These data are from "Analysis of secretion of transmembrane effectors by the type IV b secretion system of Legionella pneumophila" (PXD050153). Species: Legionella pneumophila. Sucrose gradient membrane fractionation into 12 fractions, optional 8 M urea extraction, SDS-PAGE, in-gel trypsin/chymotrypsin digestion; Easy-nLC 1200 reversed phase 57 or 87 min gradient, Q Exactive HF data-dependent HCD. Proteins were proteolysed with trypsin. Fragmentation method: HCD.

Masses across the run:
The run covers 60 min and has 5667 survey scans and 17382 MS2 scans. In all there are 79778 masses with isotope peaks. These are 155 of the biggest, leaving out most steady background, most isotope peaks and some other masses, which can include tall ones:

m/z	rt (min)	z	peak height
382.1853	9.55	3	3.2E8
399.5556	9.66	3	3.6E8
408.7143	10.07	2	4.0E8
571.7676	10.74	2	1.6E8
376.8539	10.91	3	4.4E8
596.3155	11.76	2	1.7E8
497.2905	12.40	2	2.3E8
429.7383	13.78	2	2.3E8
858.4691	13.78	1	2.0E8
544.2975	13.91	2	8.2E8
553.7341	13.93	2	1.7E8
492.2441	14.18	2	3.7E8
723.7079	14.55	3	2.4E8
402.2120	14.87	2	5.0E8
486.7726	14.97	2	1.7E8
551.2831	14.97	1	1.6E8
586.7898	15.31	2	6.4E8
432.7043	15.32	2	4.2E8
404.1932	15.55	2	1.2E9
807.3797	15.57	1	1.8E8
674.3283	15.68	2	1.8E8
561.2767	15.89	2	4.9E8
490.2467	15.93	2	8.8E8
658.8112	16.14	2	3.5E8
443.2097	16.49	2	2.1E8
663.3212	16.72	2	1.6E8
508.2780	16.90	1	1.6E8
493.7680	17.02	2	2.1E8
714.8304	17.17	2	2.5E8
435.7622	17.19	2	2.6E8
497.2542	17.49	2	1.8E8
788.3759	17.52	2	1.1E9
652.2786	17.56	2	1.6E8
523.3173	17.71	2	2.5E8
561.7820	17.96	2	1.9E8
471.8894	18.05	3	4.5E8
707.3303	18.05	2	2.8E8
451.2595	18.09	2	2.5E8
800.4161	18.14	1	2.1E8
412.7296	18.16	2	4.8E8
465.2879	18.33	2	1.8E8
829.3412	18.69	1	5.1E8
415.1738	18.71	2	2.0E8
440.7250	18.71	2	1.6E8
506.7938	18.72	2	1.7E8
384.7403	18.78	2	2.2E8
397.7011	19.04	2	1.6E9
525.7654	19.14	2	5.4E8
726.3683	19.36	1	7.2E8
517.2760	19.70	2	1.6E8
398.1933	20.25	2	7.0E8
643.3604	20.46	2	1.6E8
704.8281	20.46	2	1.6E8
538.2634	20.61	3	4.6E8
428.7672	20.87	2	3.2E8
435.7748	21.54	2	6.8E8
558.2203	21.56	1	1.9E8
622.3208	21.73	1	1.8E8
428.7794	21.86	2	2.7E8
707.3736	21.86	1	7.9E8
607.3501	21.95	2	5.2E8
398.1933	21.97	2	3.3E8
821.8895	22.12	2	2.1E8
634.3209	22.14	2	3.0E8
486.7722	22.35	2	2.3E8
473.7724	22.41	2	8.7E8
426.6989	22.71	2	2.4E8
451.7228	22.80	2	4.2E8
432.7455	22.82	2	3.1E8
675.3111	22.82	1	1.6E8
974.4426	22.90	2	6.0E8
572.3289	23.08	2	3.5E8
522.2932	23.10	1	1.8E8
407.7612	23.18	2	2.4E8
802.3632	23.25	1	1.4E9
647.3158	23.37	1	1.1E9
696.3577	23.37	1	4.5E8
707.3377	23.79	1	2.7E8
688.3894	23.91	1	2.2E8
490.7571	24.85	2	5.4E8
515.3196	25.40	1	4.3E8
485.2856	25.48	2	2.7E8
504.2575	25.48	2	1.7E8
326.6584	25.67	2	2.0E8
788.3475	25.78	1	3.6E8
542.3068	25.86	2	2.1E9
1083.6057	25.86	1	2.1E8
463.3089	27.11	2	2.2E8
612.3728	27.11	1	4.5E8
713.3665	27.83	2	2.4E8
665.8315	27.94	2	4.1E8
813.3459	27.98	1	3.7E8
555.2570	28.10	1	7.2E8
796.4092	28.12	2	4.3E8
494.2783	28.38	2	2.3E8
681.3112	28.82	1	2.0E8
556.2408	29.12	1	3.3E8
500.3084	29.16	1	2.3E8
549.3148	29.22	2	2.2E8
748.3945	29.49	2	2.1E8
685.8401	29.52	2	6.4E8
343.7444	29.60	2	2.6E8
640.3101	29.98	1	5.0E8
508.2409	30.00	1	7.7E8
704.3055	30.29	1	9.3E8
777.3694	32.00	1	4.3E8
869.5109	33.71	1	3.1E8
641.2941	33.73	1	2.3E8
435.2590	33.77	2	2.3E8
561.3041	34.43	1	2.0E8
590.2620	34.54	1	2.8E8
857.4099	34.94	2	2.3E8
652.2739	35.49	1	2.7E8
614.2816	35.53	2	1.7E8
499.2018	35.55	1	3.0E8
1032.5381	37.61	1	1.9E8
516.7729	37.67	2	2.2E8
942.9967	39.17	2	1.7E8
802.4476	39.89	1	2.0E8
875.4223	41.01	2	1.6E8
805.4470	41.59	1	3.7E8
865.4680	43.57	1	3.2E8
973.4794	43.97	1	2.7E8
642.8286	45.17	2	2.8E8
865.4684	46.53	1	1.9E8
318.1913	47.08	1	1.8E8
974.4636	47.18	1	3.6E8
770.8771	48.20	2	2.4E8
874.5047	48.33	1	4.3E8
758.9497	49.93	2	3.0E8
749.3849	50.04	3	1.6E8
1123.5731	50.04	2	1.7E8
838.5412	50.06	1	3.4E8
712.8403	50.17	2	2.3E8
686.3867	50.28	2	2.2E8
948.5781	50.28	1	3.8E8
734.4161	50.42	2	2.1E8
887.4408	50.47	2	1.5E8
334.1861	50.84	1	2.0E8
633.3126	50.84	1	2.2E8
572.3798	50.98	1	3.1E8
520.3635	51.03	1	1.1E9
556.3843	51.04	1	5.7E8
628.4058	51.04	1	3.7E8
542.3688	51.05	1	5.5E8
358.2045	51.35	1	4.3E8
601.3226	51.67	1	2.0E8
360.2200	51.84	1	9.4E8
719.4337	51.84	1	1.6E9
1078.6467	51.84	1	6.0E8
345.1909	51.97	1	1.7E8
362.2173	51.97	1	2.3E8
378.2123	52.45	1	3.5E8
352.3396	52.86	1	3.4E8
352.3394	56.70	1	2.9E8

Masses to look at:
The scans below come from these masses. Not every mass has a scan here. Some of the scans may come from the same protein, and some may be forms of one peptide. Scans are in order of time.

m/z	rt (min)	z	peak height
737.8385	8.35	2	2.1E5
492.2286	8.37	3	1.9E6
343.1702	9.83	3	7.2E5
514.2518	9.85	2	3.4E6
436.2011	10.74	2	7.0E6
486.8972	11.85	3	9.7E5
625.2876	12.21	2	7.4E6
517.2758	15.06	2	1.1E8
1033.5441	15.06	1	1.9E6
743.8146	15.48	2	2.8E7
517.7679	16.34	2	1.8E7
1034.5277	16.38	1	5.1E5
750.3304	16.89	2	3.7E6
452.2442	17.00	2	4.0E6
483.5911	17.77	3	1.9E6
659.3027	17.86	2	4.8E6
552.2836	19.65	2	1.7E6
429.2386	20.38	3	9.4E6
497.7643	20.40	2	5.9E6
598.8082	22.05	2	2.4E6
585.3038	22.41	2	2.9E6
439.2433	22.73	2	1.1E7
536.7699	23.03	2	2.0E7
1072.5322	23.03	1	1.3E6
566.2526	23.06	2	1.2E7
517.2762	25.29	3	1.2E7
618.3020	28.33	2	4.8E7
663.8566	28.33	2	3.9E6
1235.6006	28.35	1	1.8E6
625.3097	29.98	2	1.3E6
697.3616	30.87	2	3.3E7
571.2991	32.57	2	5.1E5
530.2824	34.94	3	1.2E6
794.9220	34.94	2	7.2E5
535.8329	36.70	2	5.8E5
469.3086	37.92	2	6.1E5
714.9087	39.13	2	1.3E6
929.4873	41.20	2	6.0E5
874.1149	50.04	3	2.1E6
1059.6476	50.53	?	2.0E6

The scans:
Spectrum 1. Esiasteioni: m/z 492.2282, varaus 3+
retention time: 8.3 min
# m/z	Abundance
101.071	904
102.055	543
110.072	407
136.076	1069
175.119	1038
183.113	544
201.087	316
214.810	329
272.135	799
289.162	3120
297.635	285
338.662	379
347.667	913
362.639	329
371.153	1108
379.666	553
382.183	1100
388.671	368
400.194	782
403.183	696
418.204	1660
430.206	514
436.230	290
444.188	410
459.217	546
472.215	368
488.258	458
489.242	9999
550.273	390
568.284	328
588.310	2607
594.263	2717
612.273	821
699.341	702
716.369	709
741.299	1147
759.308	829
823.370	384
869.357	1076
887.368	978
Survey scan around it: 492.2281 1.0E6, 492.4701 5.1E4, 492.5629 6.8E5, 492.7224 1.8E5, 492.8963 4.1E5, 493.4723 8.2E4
Identified fragments: 101.07 is immonium Q; 102.06 is a1; 175.12 is y1; 201.09 is internal AE; 272.14 is y2-NH3; 289.16 is y2; 297.64 is b5-H2O²⁺; 371.15 is b6-H2O²⁺; 382.18 is b3-H2O; 400.19 is b3; 418.20 is y3; 444.19 is b7²⁺; 472.22 is y4-NH3; 489.24 is y4; 588.31 is y5; 594.26 is b5-H2O; 612.27 is b5; 699.34 is y6-NH3; 716.37 is y6; 741.30 is b6-H2O; 759.31 is b6; 823.37 is b7-CH4SO; 869.36 is b7-H2O; 887.37 is b7
Putative IDs: {"ENRPDM[Oxidation]QVAENR": 0.99}
Source protein: Outer membrane efflux protein (oprM_1, A0A378K8S4)

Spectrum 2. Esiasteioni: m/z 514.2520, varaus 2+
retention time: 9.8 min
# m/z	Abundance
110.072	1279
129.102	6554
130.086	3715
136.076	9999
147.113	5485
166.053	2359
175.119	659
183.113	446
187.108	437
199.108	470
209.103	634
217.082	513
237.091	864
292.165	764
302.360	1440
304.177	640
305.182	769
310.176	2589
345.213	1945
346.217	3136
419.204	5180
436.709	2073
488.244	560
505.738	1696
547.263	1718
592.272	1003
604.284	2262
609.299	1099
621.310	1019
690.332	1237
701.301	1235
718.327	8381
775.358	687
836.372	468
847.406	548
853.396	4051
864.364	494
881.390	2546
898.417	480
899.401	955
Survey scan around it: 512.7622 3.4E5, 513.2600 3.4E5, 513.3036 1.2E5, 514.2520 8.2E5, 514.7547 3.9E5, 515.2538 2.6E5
Identified fragments: 129.10 is y1-H2O; 130.09 is y1-NH3; 136.08 is immonium Y; 147.11 is y1; 292.17 is y2-H2O; 304.18 is b2; 310.18 is y2; 419.20 is b3; 505.74 is precursor-NH3²⁺; 547.26 is b4; 592.27 is y5-NH3; 604.28 is b5; 609.30 is y5; 690.33 is a6; 701.30 is b6-NH3; 718.33 is b6; 853.40 is a7; 864.36 is b7-NH3; 881.39 is b7
Putative IDs: {"RFDQGNYK": 0.99}
Source protein: Opacity protein-like surface antigen (JBJ86_09400, A0A378K2V1)

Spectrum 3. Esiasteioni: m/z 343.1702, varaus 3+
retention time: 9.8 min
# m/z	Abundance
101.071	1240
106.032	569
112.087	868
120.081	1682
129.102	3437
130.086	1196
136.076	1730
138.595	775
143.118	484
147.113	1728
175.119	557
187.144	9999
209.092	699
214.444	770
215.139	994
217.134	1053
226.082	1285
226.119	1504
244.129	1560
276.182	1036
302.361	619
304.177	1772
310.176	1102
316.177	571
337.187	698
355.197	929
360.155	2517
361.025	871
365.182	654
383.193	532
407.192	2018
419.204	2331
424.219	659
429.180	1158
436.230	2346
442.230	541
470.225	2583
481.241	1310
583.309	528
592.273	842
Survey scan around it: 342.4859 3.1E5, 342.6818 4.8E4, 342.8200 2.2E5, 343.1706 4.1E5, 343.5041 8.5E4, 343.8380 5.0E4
Same neutral mass as scan 2, in a different charge state and at about the same time. The peaks in common include scan 2's b2, b3, y1 and y2.
Identified fragments: 101.07 is immonium Q; 112.09 is immonium R-NH3; 120.08 is immonium F; 129.10 is y1-H2O; 130.09 is y1-NH3; 136.08 is immonium Y; 147.11 is y1; 276.18 is a2; 304.18 is b2; 310.18 is y2; 407.19 is y3-NH3; 419.20 is b3; 424.22 is y3; 481.24 is y4; 592.27 is y5-NH3
Putative IDs: {"RFDQGNYK": 0.99}
Source protein: Opacity protein-like surface antigen (JBJ86_09400, A0A378K2V1)

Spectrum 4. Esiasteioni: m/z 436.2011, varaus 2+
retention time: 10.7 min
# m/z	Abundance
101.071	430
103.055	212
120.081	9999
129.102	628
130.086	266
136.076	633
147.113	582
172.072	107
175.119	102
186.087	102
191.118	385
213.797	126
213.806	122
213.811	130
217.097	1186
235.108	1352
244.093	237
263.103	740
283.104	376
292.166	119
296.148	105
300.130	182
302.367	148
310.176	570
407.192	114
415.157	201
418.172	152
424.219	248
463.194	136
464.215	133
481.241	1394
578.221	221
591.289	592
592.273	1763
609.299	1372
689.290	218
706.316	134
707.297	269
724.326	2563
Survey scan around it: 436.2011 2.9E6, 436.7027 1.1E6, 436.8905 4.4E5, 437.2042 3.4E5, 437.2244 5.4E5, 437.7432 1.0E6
Relative to scan 3, the neutral mass is about 156.10 Da lighter. Recurring here: scan 3's y1, y2, y3 and y4. Shifted by that mass: that scan's b3 to 263.10 (b2 here).
Identified fragments: 101.07 is immonium Q; 120.08 is immonium F; 129.10 is y1-H2O; 130.09 is y1-NH3; 136.08 is immonium Y; 147.11 is y1; 172.07 is internal GN; 186.09 is internal QG; 235.11 is a2; 244.09 is internal DQ; 263.10 is b2; 292.17 is y2-H2O; 300.13 is internal QGN; 310.18 is y2; 407.19 is y3-NH3; 415.16 is internal DQGN; 424.22 is y3; 463.19 is internal QGNY; 464.22 is y4-NH3; 481.24 is y4; 592.27 is y5-NH3; 609.30 is y5; 706.32 is y6-H2O; 707.30 is y6-NH3; 724.33 is y6
Putative IDs: {"FDQGNYK": 0.99}
Source protein: Opacity protein-like surface antigen (JBJ86_09400, A0A378K2V1)

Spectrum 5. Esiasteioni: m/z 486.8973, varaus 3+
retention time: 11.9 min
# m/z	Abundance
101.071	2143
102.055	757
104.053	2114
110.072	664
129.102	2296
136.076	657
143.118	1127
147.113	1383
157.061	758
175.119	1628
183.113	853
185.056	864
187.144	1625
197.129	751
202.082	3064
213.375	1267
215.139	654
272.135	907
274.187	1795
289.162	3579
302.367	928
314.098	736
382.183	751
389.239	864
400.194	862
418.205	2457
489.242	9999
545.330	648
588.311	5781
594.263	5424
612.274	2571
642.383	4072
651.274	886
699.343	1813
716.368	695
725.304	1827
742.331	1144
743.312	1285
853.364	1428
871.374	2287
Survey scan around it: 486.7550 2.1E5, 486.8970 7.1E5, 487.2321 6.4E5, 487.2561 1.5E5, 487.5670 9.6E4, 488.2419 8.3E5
Compared with scan 1, this peptide measures about 15.99 Da lighter. Shared peaks include scan 1's b3, b5, y1, y2, y3, y4, y5 and y6. Moved by the same mass: scan 1's b6 to 743.31, b7 to 871.37.
Identified fragments: 101.07 is immonium Q; 102.06 is a1; 104.05 is immonium M; 175.12 is y1; 272.14 is y2-NH3; 289.16 is y2; 382.18 is b3-H2O; 400.19 is b3; 418.21 is y3; 489.24 is y4; 588.31 is y5; 594.26 is b5-H2O; 612.27 is b5; 699.34 is y6-NH3; 716.37 is y6; 725.30 is b6-H2O; 743.31 is b6; 853.36 is b7-H2O; 871.37 is b7
Putative IDs: {"ENRPDMQVAENR": 0.99}
Source protein: Outer membrane efflux protein (oprM_1, A0A378K8S4)

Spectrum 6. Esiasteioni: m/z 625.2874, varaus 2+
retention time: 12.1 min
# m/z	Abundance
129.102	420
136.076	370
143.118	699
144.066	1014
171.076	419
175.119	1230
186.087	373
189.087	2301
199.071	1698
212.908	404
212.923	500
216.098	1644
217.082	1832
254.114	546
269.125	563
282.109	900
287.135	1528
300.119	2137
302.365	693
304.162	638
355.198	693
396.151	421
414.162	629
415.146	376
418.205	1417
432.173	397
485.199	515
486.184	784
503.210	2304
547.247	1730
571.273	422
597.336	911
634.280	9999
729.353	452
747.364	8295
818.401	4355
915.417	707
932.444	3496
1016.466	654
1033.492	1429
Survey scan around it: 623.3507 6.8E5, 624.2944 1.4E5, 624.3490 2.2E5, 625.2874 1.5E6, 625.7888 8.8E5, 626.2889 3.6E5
Identified fragments: 175.12 is y1; 186.09 is internal NA; 189.09 is a2; 199.07 is b2-H2O; 216.10 is internal TN; 217.08 is b2; 287.14 is y2-NH3; 300.12 is b3-H2O; 304.16 is y2; 414.16 is b4-H2O; 415.15 is b4-NH3; 418.21 is y3; 432.17 is b4; 485.20 is b5-H2O; 486.18 is b5-NH3; 503.21 is b5; 547.25 is y4; 634.28 is y5; 729.35 is y6-H2O; 747.36 is y6; 818.40 is y7; 915.42 is y8-NH3; 932.44 is y8; 1016.47 is y9-NH3; 1033.49 is y9
Putative IDs: {"DTTNALSENER": 0.99}
Source protein: Outer membrane efflux protein (oprM_1, A0A378K8S4)

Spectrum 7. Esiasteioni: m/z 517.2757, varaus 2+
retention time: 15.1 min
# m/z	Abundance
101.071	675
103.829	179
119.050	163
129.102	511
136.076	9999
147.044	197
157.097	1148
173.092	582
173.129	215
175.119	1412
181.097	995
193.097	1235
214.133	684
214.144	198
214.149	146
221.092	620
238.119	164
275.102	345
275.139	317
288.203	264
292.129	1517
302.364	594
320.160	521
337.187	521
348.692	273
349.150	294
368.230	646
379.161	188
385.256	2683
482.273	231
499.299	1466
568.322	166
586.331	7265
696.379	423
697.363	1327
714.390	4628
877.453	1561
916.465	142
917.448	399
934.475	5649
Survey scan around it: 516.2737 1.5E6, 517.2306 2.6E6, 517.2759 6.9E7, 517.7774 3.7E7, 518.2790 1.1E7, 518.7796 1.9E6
Identified fragments: 101.07 is immonium Q; 129.10 is a2; 136.08 is immonium Y; 157.10 is b2; 175.12 is y1; 193.10 is internal GY-CO; 221.09 is internal GY; 288.20 is y2; 292.13 is internal YQ; 320.16 is b3; 348.69 is y6-H2O²⁺; 349.15 is internal GYQ; 368.23 is y3-NH3; 379.16 is internal YQS; 385.26 is y3; 482.27 is y4-NH3; 499.30 is y4; 568.32 is y5-H2O; 586.33 is y5; 696.38 is y6-H2O; 697.36 is y6-NH3; 714.39 is y6; 877.45 is y7; 916.47 is y8-H2O; 917.45 is y8-NH3; 934.48 is y8
Putative IDs: {"VGYQSNPIR": 0.99}
Source protein: Opacity protein-like surface antigen (JBJ86_09400, A0A378K2V1)

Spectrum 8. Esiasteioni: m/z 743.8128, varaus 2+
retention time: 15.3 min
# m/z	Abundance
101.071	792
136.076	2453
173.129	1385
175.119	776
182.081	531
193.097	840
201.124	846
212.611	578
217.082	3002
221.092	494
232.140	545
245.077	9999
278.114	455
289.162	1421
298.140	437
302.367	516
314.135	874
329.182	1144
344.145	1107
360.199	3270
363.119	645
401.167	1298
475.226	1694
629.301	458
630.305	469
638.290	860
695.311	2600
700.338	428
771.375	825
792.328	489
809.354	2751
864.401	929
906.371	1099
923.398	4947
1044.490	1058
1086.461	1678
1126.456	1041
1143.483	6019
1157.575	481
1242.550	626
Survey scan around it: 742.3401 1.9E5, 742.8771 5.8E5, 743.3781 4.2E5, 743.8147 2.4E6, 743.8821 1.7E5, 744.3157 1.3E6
Identified fragments: 136.08 is immonium Y; 175.12 is y1; 193.10 is internal GY-CO; 217.08 is a2; 221.09 is internal GY; 232.14 is y2; 245.08 is b2; 278.11 is internal YN; 289.16 is y3; 344.15 is b3; 360.20 is y4; 401.17 is b4; 475.23 is y5; 638.29 is y6; 695.31 is y7; 809.35 is y8; 906.37 is y9-NH3; 923.40 is y9; 1086.46 is y10; 1126.46 is y11-NH3; 1143.48 is y11; 1242.55 is y12
Putative IDs: {"DEVGYNNGYN[Deamidated]AGGR": 0.99}
Source protein: Opacity protein-like surface antigen (JBJ86_09400, A0A378K2V1)

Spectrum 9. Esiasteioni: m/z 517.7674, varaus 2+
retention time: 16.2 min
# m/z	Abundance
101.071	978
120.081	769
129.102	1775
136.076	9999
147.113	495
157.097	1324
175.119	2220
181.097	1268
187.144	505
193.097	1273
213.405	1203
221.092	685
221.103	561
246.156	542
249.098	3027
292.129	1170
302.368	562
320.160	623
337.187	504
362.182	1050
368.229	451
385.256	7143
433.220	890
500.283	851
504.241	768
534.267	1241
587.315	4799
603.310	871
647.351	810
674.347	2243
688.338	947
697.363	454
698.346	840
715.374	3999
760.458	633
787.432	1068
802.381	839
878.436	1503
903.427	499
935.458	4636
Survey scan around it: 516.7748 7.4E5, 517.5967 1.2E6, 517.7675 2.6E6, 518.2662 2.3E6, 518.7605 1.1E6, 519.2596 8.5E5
Against scan 7, this peptide measures about 0.98 Da heavier. Recurring here: that scan's b2, b3, y1 and y3. Moved by the same mass: scan 7's y4 to 500.28, y5 to 587.32, y6 to 715.37, y7 to 878.44, y8 to 935.46.
Identified fragments: 101.07 is immonium Q; 129.10 is a2; 136.08 is immonium Y; 157.10 is b2; 175.12 is y1; 193.10 is internal GY-CO; 221.09 is internal GY; 292.13 is internal YQ; 320.16 is b3; 368.23 is y3-NH3; 385.26 is y3; 500.28 is y4; 587.32 is y5; 697.36 is y6-H2O; 698.35 is y6-NH3; 715.37 is y6; 878.44 is y7; 935.46 is y8
Putative IDs: {"VGYQSN[Deamidated]PIR": 0.99}
Source protein: Opacity protein-like surface antigen (JBJ86_09400, A0A378K2V1)

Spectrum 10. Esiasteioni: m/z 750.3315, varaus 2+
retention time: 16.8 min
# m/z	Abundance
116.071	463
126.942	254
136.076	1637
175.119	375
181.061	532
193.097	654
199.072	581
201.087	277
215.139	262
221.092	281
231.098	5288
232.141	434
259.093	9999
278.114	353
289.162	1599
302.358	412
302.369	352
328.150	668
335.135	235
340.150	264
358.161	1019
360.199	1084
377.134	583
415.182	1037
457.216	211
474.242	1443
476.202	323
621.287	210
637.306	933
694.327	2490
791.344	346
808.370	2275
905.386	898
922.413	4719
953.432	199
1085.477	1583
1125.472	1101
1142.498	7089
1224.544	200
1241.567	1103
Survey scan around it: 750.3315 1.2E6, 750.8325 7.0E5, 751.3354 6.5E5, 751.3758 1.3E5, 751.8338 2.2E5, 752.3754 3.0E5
Identified fragments: none
Putative IDs: unknown

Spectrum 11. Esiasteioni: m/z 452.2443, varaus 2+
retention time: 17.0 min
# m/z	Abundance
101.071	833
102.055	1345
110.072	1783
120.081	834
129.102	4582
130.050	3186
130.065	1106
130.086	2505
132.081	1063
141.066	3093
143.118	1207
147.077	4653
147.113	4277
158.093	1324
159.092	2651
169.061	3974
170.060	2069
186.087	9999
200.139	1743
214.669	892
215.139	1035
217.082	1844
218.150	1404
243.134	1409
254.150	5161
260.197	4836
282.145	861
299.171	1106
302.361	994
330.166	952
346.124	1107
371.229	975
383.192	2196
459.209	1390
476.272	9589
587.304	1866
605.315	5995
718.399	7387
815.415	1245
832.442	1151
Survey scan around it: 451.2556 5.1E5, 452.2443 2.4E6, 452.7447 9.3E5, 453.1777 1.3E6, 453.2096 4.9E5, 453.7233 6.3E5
Identified fragments: 102.06 is immonium E; 129.10 is y1-H2O; 130.09 is y1-NH3; 147.11 is y1; 158.09 is a2; 169.06 is b2-NH3; 186.09 is b2; 215.14 is internal LE-CO; 217.08 is internal ES; 243.13 is internal LE; 260.20 is y2; 282.15 is b3-NH3; 299.17 is b3; 330.17 is internal LES; 346.12 is internal ESE; 371.23 is y3-H2O; 459.21 is internal LESE; 476.27 is y4; 587.30 is y5-H2O; 605.32 is y5; 718.40 is y6; 815.42 is y7-NH3; 832.44 is y7
Putative IDs: {"ANLESEIK": 0.99}
Source protein: Outer membrane efflux protein (oprM_1, A0A378K8S4)

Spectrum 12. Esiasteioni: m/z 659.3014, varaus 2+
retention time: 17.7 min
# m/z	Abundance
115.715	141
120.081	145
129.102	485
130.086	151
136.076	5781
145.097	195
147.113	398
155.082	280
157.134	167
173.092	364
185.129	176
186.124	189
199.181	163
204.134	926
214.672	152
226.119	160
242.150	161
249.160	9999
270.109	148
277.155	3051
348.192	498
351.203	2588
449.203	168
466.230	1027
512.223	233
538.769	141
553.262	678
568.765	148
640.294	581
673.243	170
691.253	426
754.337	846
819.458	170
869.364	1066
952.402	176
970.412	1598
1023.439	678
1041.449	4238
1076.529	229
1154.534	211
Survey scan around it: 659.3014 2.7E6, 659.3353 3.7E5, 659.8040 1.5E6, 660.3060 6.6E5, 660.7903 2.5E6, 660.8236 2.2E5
Identified fragments: 120.08 is immonium F; 129.10 is y1-H2O; 130.09 is y1-NH3; 136.08 is immonium Y; 145.10 is internal AT-CO; 147.11 is y1; 155.08 is internal AT-H2O; 157.13 is internal IA-CO; 173.09 is internal AT; 185.13 is internal IA; 186.12 is y2-H2O; 204.13 is y2; 249.16 is a2; 277.16 is b2; 348.19 is b3; 351.20 is y3; 449.20 is y4-NH3; 466.23 is y4; 512.22 is y10-H2O²⁺; 553.26 is y5; 568.77 is y11-H2O²⁺; 640.29 is y6; 754.34 is y7; 869.36 is y8; 952.40 is y9-H2O; 970.41 is y9; 1023.44 is y10-H2O; 1041.45 is y10; 1154.53 is y11
Putative IDs: {"YIATDNSSN[Deamidated]FGK": 0.50, "YLATDNSSN[Deamidated]FGK": 0.50}
Source protein: Opacity protein-like surface antigen (JBJ86_09400, A0A378K2V1)

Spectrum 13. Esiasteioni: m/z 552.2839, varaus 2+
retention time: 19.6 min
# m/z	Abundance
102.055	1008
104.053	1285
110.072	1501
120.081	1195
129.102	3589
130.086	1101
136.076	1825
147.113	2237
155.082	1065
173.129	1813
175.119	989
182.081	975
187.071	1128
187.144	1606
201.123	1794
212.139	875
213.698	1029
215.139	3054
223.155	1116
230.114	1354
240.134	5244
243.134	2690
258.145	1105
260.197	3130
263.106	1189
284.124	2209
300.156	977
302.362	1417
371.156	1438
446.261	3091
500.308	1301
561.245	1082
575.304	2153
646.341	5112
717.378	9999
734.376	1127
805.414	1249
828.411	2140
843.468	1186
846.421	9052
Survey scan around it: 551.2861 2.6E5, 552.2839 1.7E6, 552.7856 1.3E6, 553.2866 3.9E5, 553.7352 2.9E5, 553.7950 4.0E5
Identified fragments: 102.06 is immonium E; 129.10 is y1-H2O; 130.09 is y1-NH3; 147.11 is y1; 173.13 is internal SI-CO; 187.07 is internal EG; 201.12 is internal SI; 215.14 is internal IE-CO; 240.13 is b3-H2O; 243.13 is internal IE; 258.15 is b3; 260.20 is y2; 300.16 is internal GEL; 446.26 is y4; 575.30 is y5; 646.34 is y6; 717.38 is y7; 828.41 is y8-H2O; 846.42 is y8
Putative IDs: {"GSIEAAEGELK": 0.99}
Source protein: Outer membrane efflux protein (oprM_1, A0A378K8S4)

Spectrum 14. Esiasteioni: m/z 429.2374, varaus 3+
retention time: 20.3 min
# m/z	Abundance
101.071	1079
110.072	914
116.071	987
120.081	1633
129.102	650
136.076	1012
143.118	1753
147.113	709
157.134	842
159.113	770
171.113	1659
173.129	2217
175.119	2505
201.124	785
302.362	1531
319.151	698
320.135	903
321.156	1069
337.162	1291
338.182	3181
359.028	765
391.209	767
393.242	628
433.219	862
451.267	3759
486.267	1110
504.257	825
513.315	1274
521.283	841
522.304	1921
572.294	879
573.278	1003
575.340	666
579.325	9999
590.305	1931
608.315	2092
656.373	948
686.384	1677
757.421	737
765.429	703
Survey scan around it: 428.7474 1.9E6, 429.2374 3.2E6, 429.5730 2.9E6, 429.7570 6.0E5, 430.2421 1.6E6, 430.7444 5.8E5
Identified fragments: 101.07 is a1; 110.07 is immonium H; 136.08 is immonium Y; 175.12 is y1; 319.15 is b3-H2O; 320.14 is b3-NH3; 321.16 is y2-NH3; 337.16 is b3; 338.18 is y2; 433.22 is b4-NH3; 451.27 is y3; 504.26 is b5-NH3; 521.28 is b5; 522.30 is y4; 579.33 is y5; 590.31 is b6-H2O; 608.32 is b6; 765.43 is y7
Putative IDs: {"QAHLASVGAIYR": 0.99}
Source protein: Opacity protein-like surface antigen (JBJ86_09400, A0A378K2V1)

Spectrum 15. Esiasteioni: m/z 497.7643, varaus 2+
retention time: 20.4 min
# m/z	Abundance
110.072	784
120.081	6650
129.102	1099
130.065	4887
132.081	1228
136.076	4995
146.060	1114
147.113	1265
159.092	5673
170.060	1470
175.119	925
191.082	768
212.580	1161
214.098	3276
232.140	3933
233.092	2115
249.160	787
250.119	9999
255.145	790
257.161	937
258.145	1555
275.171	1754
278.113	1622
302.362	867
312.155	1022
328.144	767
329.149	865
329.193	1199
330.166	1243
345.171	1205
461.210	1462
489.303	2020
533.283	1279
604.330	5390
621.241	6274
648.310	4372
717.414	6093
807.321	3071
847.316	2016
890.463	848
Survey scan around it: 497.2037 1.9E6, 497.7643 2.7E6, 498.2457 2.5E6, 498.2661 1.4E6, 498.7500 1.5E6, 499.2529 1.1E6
Identified fragments: 129.10 is y1-H2O; 136.08 is immonium Y; 147.11 is y1; 250.12 is a2; 257.16 is y2-H2O; 258.15 is y2-NH3; 275.17 is y2; 278.11 is b2; 312.16 is internal IDT-H2O; 330.17 is internal IDT; 489.30 is y4; 604.33 is y5; 717.41 is y6
Putative IDs: {"NYIDTLQK": 0.99}
Source protein: Outer membrane efflux protein (oprM_1, A0A378K8S4)

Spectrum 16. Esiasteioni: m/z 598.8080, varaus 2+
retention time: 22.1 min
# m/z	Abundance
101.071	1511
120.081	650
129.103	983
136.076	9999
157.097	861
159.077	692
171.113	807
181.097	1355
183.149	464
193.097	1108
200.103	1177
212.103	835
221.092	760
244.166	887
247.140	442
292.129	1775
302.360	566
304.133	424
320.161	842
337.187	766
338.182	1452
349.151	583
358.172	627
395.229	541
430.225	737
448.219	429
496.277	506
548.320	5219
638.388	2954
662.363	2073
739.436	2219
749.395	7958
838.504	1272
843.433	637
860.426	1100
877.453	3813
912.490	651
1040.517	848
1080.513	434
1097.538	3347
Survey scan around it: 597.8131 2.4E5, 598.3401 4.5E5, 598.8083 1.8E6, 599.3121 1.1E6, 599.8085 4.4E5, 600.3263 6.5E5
Compared with scan 7, this peptide measures about 163.06 Da heavier. Shared peaks include that scan's b2 and b3. Shifted by that mass: scan 7's y1 to 338.18 (y2 here), y3 to 548.32 (y4 here), y4 to 662.36 (y5 here), y5 to 749.40 (y6 here), y6 to 877.45 (y7 here).
Identified fragments: 101.07 is immonium Q; 129.10 is a2; 136.08 is immonium Y; 157.10 is b2; 193.10 is internal GY-CO; 212.10 is internal NP; 221.09 is internal GY; 292.13 is internal YQ; 320.16 is b3; 338.18 is y2; 349.15 is internal GYQ; 430.23 is y7-H2O²⁺; 448.22 is b4; 548.32 is y4; 662.36 is y5; 749.40 is y6; 860.43 is y7-NH3; 877.45 is y7; 1040.52 is y8; 1080.51 is y9-NH3; 1097.54 is y9
Putative IDs: {"VGYQSNPIRY": 0.99}
Source protein: Opacity protein-like surface antigen (JBJ86_09400, A0A378K2V1)

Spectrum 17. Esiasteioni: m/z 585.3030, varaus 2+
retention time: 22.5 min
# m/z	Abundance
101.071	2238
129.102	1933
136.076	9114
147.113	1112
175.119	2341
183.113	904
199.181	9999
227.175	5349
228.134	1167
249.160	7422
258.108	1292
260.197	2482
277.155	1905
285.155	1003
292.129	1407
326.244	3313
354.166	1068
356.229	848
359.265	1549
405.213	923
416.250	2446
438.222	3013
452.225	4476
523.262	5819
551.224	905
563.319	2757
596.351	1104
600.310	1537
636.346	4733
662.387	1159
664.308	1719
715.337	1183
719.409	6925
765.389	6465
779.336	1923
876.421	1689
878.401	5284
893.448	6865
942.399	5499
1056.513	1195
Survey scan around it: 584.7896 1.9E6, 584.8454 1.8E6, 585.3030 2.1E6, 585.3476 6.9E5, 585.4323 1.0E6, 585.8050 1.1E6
Identified fragments: 101.07 is immonium Q; 136.08 is immonium Y; 175.12 is y1; 249.16 is a2; 258.11 is internal QE; 277.16 is b2; 292.13 is internal YQ; 405.21 is b3; 438.22 is y8-H2O²⁺; 452.23 is y4; 523.26 is y5; 636.35 is y6; 765.39 is y7; 876.42 is y8-NH3; 893.45 is y8; 1056.51 is y9
Putative IDs: {"LYQELAGGYR": 0.99}
Source protein: Outer membrane efflux protein (oprM_1, A0A378K8S4)

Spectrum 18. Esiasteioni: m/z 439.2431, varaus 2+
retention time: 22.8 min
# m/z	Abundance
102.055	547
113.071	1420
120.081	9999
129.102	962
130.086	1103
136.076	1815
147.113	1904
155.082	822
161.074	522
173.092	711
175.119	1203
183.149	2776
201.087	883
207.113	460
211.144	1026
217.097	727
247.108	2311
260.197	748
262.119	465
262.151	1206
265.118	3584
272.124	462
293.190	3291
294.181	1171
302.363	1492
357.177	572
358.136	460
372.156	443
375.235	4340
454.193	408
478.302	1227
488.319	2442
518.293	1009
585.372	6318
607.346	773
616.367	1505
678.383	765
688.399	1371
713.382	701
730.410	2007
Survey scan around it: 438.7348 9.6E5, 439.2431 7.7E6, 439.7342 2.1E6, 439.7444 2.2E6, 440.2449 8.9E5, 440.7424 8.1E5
Identified fragments: 102.06 is a1; 136.08 is immonium Y; 175.12 is y1; 183.15 is internal PI-CO; 211.14 is internal PI; 262.15 is y2; 265.12 is a2; 293.19 is y5²⁺; 372.16 is b3-H2O; 375.24 is y3; 488.32 is y4; 585.37 is y5
Putative IDs: {"EYPILSR": 0.85}
Source protein: DotO (dotO, O54567)

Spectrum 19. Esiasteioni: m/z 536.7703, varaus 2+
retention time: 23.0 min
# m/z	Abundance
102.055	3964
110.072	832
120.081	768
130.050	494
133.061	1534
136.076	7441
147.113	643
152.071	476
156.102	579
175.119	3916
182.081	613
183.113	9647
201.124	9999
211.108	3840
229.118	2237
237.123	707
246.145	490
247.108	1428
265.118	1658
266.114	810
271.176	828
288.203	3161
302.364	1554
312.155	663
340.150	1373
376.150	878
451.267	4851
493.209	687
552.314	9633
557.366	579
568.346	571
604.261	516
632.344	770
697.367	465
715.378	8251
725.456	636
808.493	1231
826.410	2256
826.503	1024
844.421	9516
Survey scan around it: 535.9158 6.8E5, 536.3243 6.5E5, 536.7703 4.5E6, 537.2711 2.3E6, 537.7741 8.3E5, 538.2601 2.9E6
Identified fragments: 102.06 is a1; 136.08 is immonium Y; 175.12 is y1; 201.12 is a2; 211.11 is b2-H2O; 229.12 is b2; 237.12 is internal YT-CO; 247.11 is internal YT-H2O; 265.12 is internal YT; 271.18 is y2-NH3; 288.20 is y2; 340.15 is b3-H2O; 451.27 is y3; 552.31 is y4; 604.26 is b5-H2O; 697.37 is y5-H2O; 715.38 is y5; 826.41 is y6-H2O; 844.42 is y6
Putative IDs: {"EVEYTYLR": 0.99}
Source protein: Opacity protein-like surface antigen (JBJ86_09400, A0A378K2V1)

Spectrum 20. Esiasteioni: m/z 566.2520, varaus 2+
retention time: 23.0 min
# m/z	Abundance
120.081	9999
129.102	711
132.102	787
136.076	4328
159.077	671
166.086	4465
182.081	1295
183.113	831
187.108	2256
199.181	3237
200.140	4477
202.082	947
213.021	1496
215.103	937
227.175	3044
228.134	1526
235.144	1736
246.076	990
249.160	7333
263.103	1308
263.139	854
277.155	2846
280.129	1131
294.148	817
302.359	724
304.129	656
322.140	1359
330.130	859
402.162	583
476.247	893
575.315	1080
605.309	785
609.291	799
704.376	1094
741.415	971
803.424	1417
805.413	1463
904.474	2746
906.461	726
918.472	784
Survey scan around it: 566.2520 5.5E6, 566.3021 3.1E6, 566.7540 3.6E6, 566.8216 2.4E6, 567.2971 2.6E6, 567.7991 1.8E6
Identified fragments: 120.08 is immonium F; 136.08 is immonium Y; 166.09 is y1; 202.08 is internal NS; 249.16 is a2; 263.10 is y2-NH3; 277.16 is b2; 280.13 is y2; 402.16 is internal ATDN
Putative IDs: {"YIATDNSSNF": 0.25, "YLATDNSSNF": 0.25}
Source protein: Opacity protein-like surface antigen (JBJ86_09400, A0A378K2V1), if the peptide is right

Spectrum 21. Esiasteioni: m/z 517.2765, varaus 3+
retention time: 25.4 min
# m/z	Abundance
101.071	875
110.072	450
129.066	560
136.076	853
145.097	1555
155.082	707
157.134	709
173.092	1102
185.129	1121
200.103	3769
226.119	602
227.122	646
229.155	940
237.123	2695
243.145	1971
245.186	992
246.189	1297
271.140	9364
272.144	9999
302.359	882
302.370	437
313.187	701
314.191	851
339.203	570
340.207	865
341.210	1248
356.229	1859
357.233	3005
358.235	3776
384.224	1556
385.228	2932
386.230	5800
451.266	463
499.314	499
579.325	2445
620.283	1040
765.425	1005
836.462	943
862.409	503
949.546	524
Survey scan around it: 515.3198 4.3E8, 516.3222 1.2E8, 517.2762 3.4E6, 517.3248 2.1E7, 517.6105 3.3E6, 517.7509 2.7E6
Against scan 14, this peptide measures about 264.12 Da heavier. The peaks in common include that scan's y3, y5 and y7.
Identified fragments: 101.07 is immonium Q; 110.07 is immonium H; 136.08 is immonium Y; 237.12 is a2; 451.27 is y3; 579.33 is y5; 765.43 is y7; 836.46 is y8; 949.55 is y9
Putative IDs: {"TYQAHLASVGAIYR": 0.90}
Source protein: Opacity protein-like surface antigen (JBJ86_09400, A0A378K2V1)

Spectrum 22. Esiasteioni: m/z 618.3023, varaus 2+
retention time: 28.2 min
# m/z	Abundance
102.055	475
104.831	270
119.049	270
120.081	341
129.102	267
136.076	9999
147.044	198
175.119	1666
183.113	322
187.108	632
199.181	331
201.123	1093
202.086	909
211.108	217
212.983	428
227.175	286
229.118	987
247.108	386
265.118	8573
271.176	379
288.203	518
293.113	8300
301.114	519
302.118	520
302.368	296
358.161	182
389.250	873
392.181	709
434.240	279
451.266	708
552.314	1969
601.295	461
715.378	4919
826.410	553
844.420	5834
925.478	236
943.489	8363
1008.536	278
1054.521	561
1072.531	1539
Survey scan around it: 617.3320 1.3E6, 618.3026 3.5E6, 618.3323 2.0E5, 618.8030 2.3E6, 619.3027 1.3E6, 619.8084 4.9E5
Relative to scan 19, this peptide measures about 163.06 Da heavier. Recurring here: scan 19's y1, y2, y3, y4, y5 and y6. Shifted by that mass: that scan's b2 to 392.18 (b3 here).
Identified fragments: 102.06 is immonium E; 136.08 is immonium Y; 175.12 is y1; 201.12 is internal EV-CO; 211.11 is internal EV-H2O; 229.12 is internal EV; 265.12 is a2; 271.18 is y2-NH3; 288.20 is y2; 293.11 is b2; 358.16 is internal EVE; 392.18 is b3; 434.24 is y3-NH3; 451.27 is y3; 552.31 is y4; 715.38 is y5; 826.41 is y6-H2O; 844.42 is y6; 925.48 is y7-H2O; 943.49 is y7; 1054.52 is y8-H2O; 1072.53 is y8
Putative IDs: {"YEVEYTYLR": 0.99}
Source protein: Opacity protein-like surface antigen (JBJ86_09400, A0A378K2V1)

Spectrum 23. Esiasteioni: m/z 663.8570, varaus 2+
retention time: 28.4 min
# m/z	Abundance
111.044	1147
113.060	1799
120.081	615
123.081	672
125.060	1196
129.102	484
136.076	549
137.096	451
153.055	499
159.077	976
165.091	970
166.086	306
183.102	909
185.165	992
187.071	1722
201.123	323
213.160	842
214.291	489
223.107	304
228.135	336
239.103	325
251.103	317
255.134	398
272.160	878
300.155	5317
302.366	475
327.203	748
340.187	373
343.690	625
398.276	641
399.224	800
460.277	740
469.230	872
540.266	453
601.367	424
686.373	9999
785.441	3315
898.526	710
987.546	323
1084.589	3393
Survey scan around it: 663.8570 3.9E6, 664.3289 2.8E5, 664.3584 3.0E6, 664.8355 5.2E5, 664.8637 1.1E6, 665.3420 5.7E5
Identified fragments: none
Putative IDs: no peptide assigned

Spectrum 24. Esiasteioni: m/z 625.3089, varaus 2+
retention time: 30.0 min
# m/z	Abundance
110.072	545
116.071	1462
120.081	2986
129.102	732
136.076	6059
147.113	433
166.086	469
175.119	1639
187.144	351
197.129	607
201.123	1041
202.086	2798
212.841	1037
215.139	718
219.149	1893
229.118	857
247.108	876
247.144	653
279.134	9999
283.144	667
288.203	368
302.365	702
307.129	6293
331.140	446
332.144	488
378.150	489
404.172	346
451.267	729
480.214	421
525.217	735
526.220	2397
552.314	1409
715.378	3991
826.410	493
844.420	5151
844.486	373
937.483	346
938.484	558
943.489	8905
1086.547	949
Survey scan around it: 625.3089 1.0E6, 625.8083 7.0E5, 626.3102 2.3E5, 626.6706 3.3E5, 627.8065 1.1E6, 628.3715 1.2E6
Identified fragments: 136.08 is immonium Y; 175.12 is y1; 288.20 is y2; 451.27 is y3; 552.31 is y4; 715.38 is y5; 826.41 is y6-H2O; 844.42 is y6; 1086.55 is y8
Putative IDs: {"YELEYTYLR": 0.99}
Source protein: a variant or close relative of Opacity protein-like surface antigen (JBJ86_09400, A0A378K2V1)

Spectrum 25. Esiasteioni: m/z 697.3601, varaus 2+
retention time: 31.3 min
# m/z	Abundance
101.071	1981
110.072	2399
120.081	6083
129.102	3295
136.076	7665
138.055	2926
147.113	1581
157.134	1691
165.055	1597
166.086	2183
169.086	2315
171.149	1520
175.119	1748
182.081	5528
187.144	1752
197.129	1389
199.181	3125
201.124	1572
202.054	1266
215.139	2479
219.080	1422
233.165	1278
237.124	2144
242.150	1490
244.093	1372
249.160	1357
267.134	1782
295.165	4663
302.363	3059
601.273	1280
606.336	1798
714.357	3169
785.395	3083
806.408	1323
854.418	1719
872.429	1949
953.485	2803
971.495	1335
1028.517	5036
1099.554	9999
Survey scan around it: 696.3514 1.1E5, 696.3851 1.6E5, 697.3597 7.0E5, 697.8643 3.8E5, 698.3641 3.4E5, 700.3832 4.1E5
Identified fragments: 101.07 is immonium Q; 110.07 is immonium H; 136.08 is immonium Y; 182.08 is y1; 237.12 is a2; 242.15 is internal GAI; 295.17 is y2; 601.27 is b5; 714.36 is b6; 785.40 is b7; 854.42 is b8-H2O; 872.43 is b8; 953.49 is b9-H2O; 971.50 is b9; 1028.52 is b10; 1099.55 is b11
Putative IDs: {"TYQAHLASVGAIY": 0.99}
Source protein: Opacity protein-like surface antigen (JBJ86_09400, A0A378K2V1)

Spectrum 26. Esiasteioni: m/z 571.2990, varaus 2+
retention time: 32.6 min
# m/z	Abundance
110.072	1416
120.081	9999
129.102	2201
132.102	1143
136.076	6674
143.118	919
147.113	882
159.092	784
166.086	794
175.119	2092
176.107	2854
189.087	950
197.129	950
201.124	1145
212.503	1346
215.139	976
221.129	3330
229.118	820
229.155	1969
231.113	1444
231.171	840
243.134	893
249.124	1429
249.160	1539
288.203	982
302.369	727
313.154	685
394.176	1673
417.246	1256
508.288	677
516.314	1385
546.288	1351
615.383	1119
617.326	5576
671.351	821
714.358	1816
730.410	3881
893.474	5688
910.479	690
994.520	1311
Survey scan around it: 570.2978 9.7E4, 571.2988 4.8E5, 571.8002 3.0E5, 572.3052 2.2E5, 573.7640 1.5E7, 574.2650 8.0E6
Identified fragments: 120.08 is immonium F; 136.08 is immonium Y; 175.12 is y1; 215.14 is internal EI-CO; 221.13 is a2; 231.11 is b2-H2O; 243.13 is internal EI; 249.12 is b2; 394.18 is b3-H2O; 417.25 is y3; 546.29 is y4; 617.33 is y5; 730.41 is y6; 893.47 is y7; 994.52 is y8
Putative IDs: {"FTYLAEIER": 0.99}
Source protein: Outer membrane efflux protein (oprM_1, A0A378K8S4)

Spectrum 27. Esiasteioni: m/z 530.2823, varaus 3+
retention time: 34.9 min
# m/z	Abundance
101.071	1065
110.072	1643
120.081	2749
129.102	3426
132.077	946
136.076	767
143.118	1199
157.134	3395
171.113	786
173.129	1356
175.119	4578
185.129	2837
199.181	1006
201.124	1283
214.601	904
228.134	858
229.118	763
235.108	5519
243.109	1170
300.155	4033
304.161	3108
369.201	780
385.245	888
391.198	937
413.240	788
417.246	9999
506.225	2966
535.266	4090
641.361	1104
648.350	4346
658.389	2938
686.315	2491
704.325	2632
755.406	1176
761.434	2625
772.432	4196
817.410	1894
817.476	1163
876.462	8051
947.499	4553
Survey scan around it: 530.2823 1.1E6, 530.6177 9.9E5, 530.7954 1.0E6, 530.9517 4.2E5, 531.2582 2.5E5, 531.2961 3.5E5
Identified fragments: 101.07 is immonium Q; 120.08 is immonium F; 175.12 is y1; 228.13 is internal LN; 235.11 is a2; 243.11 is internal NQ; 304.16 is y2; 391.20 is b3; 417.25 is y3; 506.23 is b4; 641.36 is y5-NH3; 658.39 is y5; 686.32 is b6-H2O; 704.33 is b6; 755.41 is y6-NH3; 772.43 is y6; 817.41 is b7
Putative IDs: {"DFKDPTLNQLIER": 0.99}
Source protein: Outer membrane efflux protein (oprM_1, A0A378K8S4)

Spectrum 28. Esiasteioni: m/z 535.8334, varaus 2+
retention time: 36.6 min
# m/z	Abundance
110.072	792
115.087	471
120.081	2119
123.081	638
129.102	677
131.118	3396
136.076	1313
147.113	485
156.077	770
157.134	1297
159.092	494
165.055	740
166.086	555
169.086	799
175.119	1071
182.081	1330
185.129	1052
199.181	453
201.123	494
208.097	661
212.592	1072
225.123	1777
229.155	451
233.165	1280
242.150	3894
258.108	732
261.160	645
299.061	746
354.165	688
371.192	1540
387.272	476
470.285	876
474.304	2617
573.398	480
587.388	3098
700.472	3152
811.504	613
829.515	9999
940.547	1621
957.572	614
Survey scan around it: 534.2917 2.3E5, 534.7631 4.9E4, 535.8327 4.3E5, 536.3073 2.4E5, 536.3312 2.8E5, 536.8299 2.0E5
Identified fragments: 175.12 is y1; 201.12 is internal LS; 225.12 is b2-NH3; 242.15 is b2; 258.11 is internal QE; 354.17 is b3-NH3; 371.19 is b3; 387.27 is y3; 470.29 is y8-H2O²⁺; 474.30 is y4; 587.39 is y5; 700.47 is y6; 811.50 is y7-H2O; 829.52 is y7; 940.55 is y8-NH3; 957.57 is y8
Putative IDs: {"LQELLSIVR": 0.99}
Source protein: Outer membrane efflux protein (oprM_1, A0A378K8S4)

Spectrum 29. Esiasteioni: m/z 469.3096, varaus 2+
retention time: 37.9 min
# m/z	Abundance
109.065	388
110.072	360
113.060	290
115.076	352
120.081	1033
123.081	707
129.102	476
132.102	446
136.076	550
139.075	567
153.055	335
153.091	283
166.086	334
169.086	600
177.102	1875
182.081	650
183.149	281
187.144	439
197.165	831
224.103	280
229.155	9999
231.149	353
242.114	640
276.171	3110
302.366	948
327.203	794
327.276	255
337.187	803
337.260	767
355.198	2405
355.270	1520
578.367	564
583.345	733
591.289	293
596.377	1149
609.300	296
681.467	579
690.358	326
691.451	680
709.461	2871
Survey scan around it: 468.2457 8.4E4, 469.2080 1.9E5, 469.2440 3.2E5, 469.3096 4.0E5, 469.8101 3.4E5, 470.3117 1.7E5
Identified fragments: 132.10 is y1; 224.10 is internal PGS-H2O; 229.16 is y2; 242.11 is internal PGS; 327.28 is a3; 337.26 is b3-H2O; 355.20 is internal IPGS; 355.27 is b3; 578.37 is b6-H2O; 583.35 is y6; 596.38 is b6; 681.47 is a7; 691.45 is b7-H2O; 709.46 is b7
Putative IDs: {"KLIPGSLPL": 0.99}
Source protein: Outer membrane efflux protein (oprM_1, A0A378K8S4)

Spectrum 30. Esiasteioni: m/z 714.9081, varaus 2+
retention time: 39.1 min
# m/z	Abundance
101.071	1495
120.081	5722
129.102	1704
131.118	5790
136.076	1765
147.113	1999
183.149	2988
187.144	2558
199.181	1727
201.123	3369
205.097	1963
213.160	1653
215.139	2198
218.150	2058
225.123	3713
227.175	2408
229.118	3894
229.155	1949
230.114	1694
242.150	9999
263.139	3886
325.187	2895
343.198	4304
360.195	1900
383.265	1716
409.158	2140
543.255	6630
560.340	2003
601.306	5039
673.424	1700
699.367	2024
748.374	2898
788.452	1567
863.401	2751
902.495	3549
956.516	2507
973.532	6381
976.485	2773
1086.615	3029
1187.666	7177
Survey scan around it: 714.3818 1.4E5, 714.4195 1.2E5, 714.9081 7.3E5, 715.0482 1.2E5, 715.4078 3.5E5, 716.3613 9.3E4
Identified fragments: 101.07 is immonium Q; 129.10 is y1-H2O; 147.11 is y1; 187.14 is internal TL-CO; 201.12 is y2-NH3; 215.14 is internal TL; 218.15 is y2; 225.12 is b2-NH3; 229.12 is internal DL; 230.11 is internal QT; 242.15 is b2; 325.19 is b3-H2O; 343.20 is b3; 560.34 is y5; 673.42 is y6; 788.45 is y7; 902.50 is y8; 973.53 is y9; 1086.62 is y10; 1187.67 is y11
Putative IDs: {"LQTLANDLTQLAK": 0.99}
Source protein: Outer membrane efflux protein (oprM_1, A0A378K8S4)

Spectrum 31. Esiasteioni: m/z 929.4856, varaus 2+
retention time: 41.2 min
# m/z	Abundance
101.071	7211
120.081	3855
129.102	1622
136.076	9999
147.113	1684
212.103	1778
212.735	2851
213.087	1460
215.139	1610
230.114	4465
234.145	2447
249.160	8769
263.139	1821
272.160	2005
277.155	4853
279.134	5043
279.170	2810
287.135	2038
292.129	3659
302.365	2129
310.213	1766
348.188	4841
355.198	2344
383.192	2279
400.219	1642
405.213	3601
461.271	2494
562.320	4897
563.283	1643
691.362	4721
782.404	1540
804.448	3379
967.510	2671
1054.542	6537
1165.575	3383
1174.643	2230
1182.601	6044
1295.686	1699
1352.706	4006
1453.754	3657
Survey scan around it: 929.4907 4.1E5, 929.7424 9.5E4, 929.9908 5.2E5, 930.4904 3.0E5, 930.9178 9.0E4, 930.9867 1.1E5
Identified fragments: 101.07 is immonium Q; 129.10 is y1-H2O; 136.08 is immonium Y; 147.11 is y1; 212.10 is internal QT-H2O; 215.14 is internal TL; 230.11 is internal QT; 234.15 is y2; 249.16 is a2; 272.16 is internal TGI; 277.16 is b2; 287.14 is internal QTG; 292.13 is internal YQ; 348.19 is y3; 400.22 is internal QTGI; 405.21 is b3; 461.27 is y4; 562.32 is y5; 563.28 is b5; 691.36 is y6; 782.40 is y14-H2O²⁺; 804.45 is y7; 967.51 is y8; 1054.54 is y9; 1165.58 is y10-NH3; 1182.60 is y10; 1295.69 is y11; 1352.71 is y12; 1453.75 is y13
Putative IDs: {"LYQTGIQSYIETLNSK": 0.99}
Source protein: Outer membrane efflux protein (oprM_1, A0A378K8S4)

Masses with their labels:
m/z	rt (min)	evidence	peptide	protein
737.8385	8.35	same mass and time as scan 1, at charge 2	ENRPDM[Oxidation]QVAENR	Outer membrane efflux protein (A0A378K8S4)
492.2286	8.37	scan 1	ENRPDM[Oxidation]QVAENR	Outer membrane efflux protein (A0A378K8S4)
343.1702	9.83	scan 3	RFDQGNYK	Opacity protein-like surface antigen (A0A378K2V1)
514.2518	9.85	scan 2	RFDQGNYK	Opacity protein-like surface antigen (A0A378K2V1)
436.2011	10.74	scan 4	FDQGNYK	Opacity protein-like surface antigen (A0A378K2V1)
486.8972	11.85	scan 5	ENRPDMQVAENR	Outer membrane efflux protein (A0A378K8S4)
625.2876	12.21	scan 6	DTTNALSENER	Outer membrane efflux protein (A0A378K8S4)
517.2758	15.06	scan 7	VGYQSNPIR	Opacity protein-like surface antigen (A0A378K2V1)
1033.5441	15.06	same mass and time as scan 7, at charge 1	VGYQSNPIR	Opacity protein-like surface antigen (A0A378K2V1)
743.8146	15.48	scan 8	DEVGYNNGYN[Deamidated]AGGR	Opacity protein-like surface antigen (A0A378K2V1)
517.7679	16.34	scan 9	VGYQSN[Deamidated]PIR	Opacity protein-like surface antigen (A0A378K2V1)
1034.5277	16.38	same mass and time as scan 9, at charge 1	VGYQSN[Deamidated]PIR	Opacity protein-like surface antigen (A0A378K2V1)
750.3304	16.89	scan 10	unassigned	-
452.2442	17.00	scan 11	ANLESEIK	Outer membrane efflux protein (A0A378K8S4)
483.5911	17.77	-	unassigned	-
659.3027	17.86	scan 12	YIATDNSSN[Deamidated]FGK (I or L uncertain)	Opacity protein-like surface antigen (A0A378K2V1)
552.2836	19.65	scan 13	GSIEAAEGELK	Outer membrane efflux protein (A0A378K8S4)
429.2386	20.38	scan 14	QAHLASVGAIYR	Opacity protein-like surface antigen (A0A378K2V1)
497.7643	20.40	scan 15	NYIDTLQK	Outer membrane efflux protein (A0A378K8S4)
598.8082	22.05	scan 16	VGYQSNPIRY	Opacity protein-like surface antigen (A0A378K2V1)
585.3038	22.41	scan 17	LYQELAGGYR	Outer membrane efflux protein (A0A378K8S4)
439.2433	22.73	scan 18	EYPILSR	dotO
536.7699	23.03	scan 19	EVEYTYLR	Opacity protein-like surface antigen (A0A378K2V1)
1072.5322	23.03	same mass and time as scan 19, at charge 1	EVEYTYLR	Opacity protein-like surface antigen (A0A378K2V1)
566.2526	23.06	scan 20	YIATDNSSNF (only a guess)	Opacity protein-like surface antigen (A0A378K2V1), if the peptide is right
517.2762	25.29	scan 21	TYQAHLASVGAIYR	Opacity protein-like surface antigen (A0A378K2V1)
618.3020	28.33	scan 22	YEVEYTYLR	Opacity protein-like surface antigen (A0A378K2V1)
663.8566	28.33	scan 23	unassigned	-
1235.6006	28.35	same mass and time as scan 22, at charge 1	YEVEYTYLR	Opacity protein-like surface antigen (A0A378K2V1)
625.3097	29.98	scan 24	YELEYTYLR	a variant or close relative of Opacity protein-like surface antigen (A0A378K2V1)
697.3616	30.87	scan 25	TYQAHLASVGAIY	Opacity protein-like surface antigen (A0A378K2V1)
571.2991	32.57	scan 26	FTYLAEIER	Outer membrane efflux protein (A0A378K8S4)
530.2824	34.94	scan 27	DFKDPTLNQLIER	Outer membrane efflux protein (A0A378K8S4)
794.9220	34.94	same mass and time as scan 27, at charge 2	DFKDPTLNQLIER	Outer membrane efflux protein (A0A378K8S4)
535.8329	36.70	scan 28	LQELLSIVR	Outer membrane efflux protein (A0A378K8S4)
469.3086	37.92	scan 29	KLIPGSLPL	Outer membrane efflux protein (A0A378K8S4)
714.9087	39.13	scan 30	LQTLANDLTQLAK	Outer membrane efflux protein (A0A378K8S4)
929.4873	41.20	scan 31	LYQTGIQSYIETLNSK	Outer membrane efflux protein (A0A378K8S4)
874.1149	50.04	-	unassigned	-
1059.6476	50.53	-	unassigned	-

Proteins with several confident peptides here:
- Scans 1, 5, 6, 11, 13, 15, 17, 26, 27, 28, 29, 30 and 31: 12 peptides of Outer membrane efflux protein (oprM_1, A0A378K8S4). These scans cover residues 56-68, 81-91, 167-175, 179-191, 259-267, 271-282, 356-363, 367-377, 402-417 and 432-458 of its 468 residues.
- Scans 2, 3, 4, 7, 8, 9, 12, 14, 16, 19, 21, 22, 24 and 25: 12 peptides of Opacity protein-like surface antigen (JBJ86_09400, A0A378K2V1) or of its close relatives. Scan 20 may belong here too.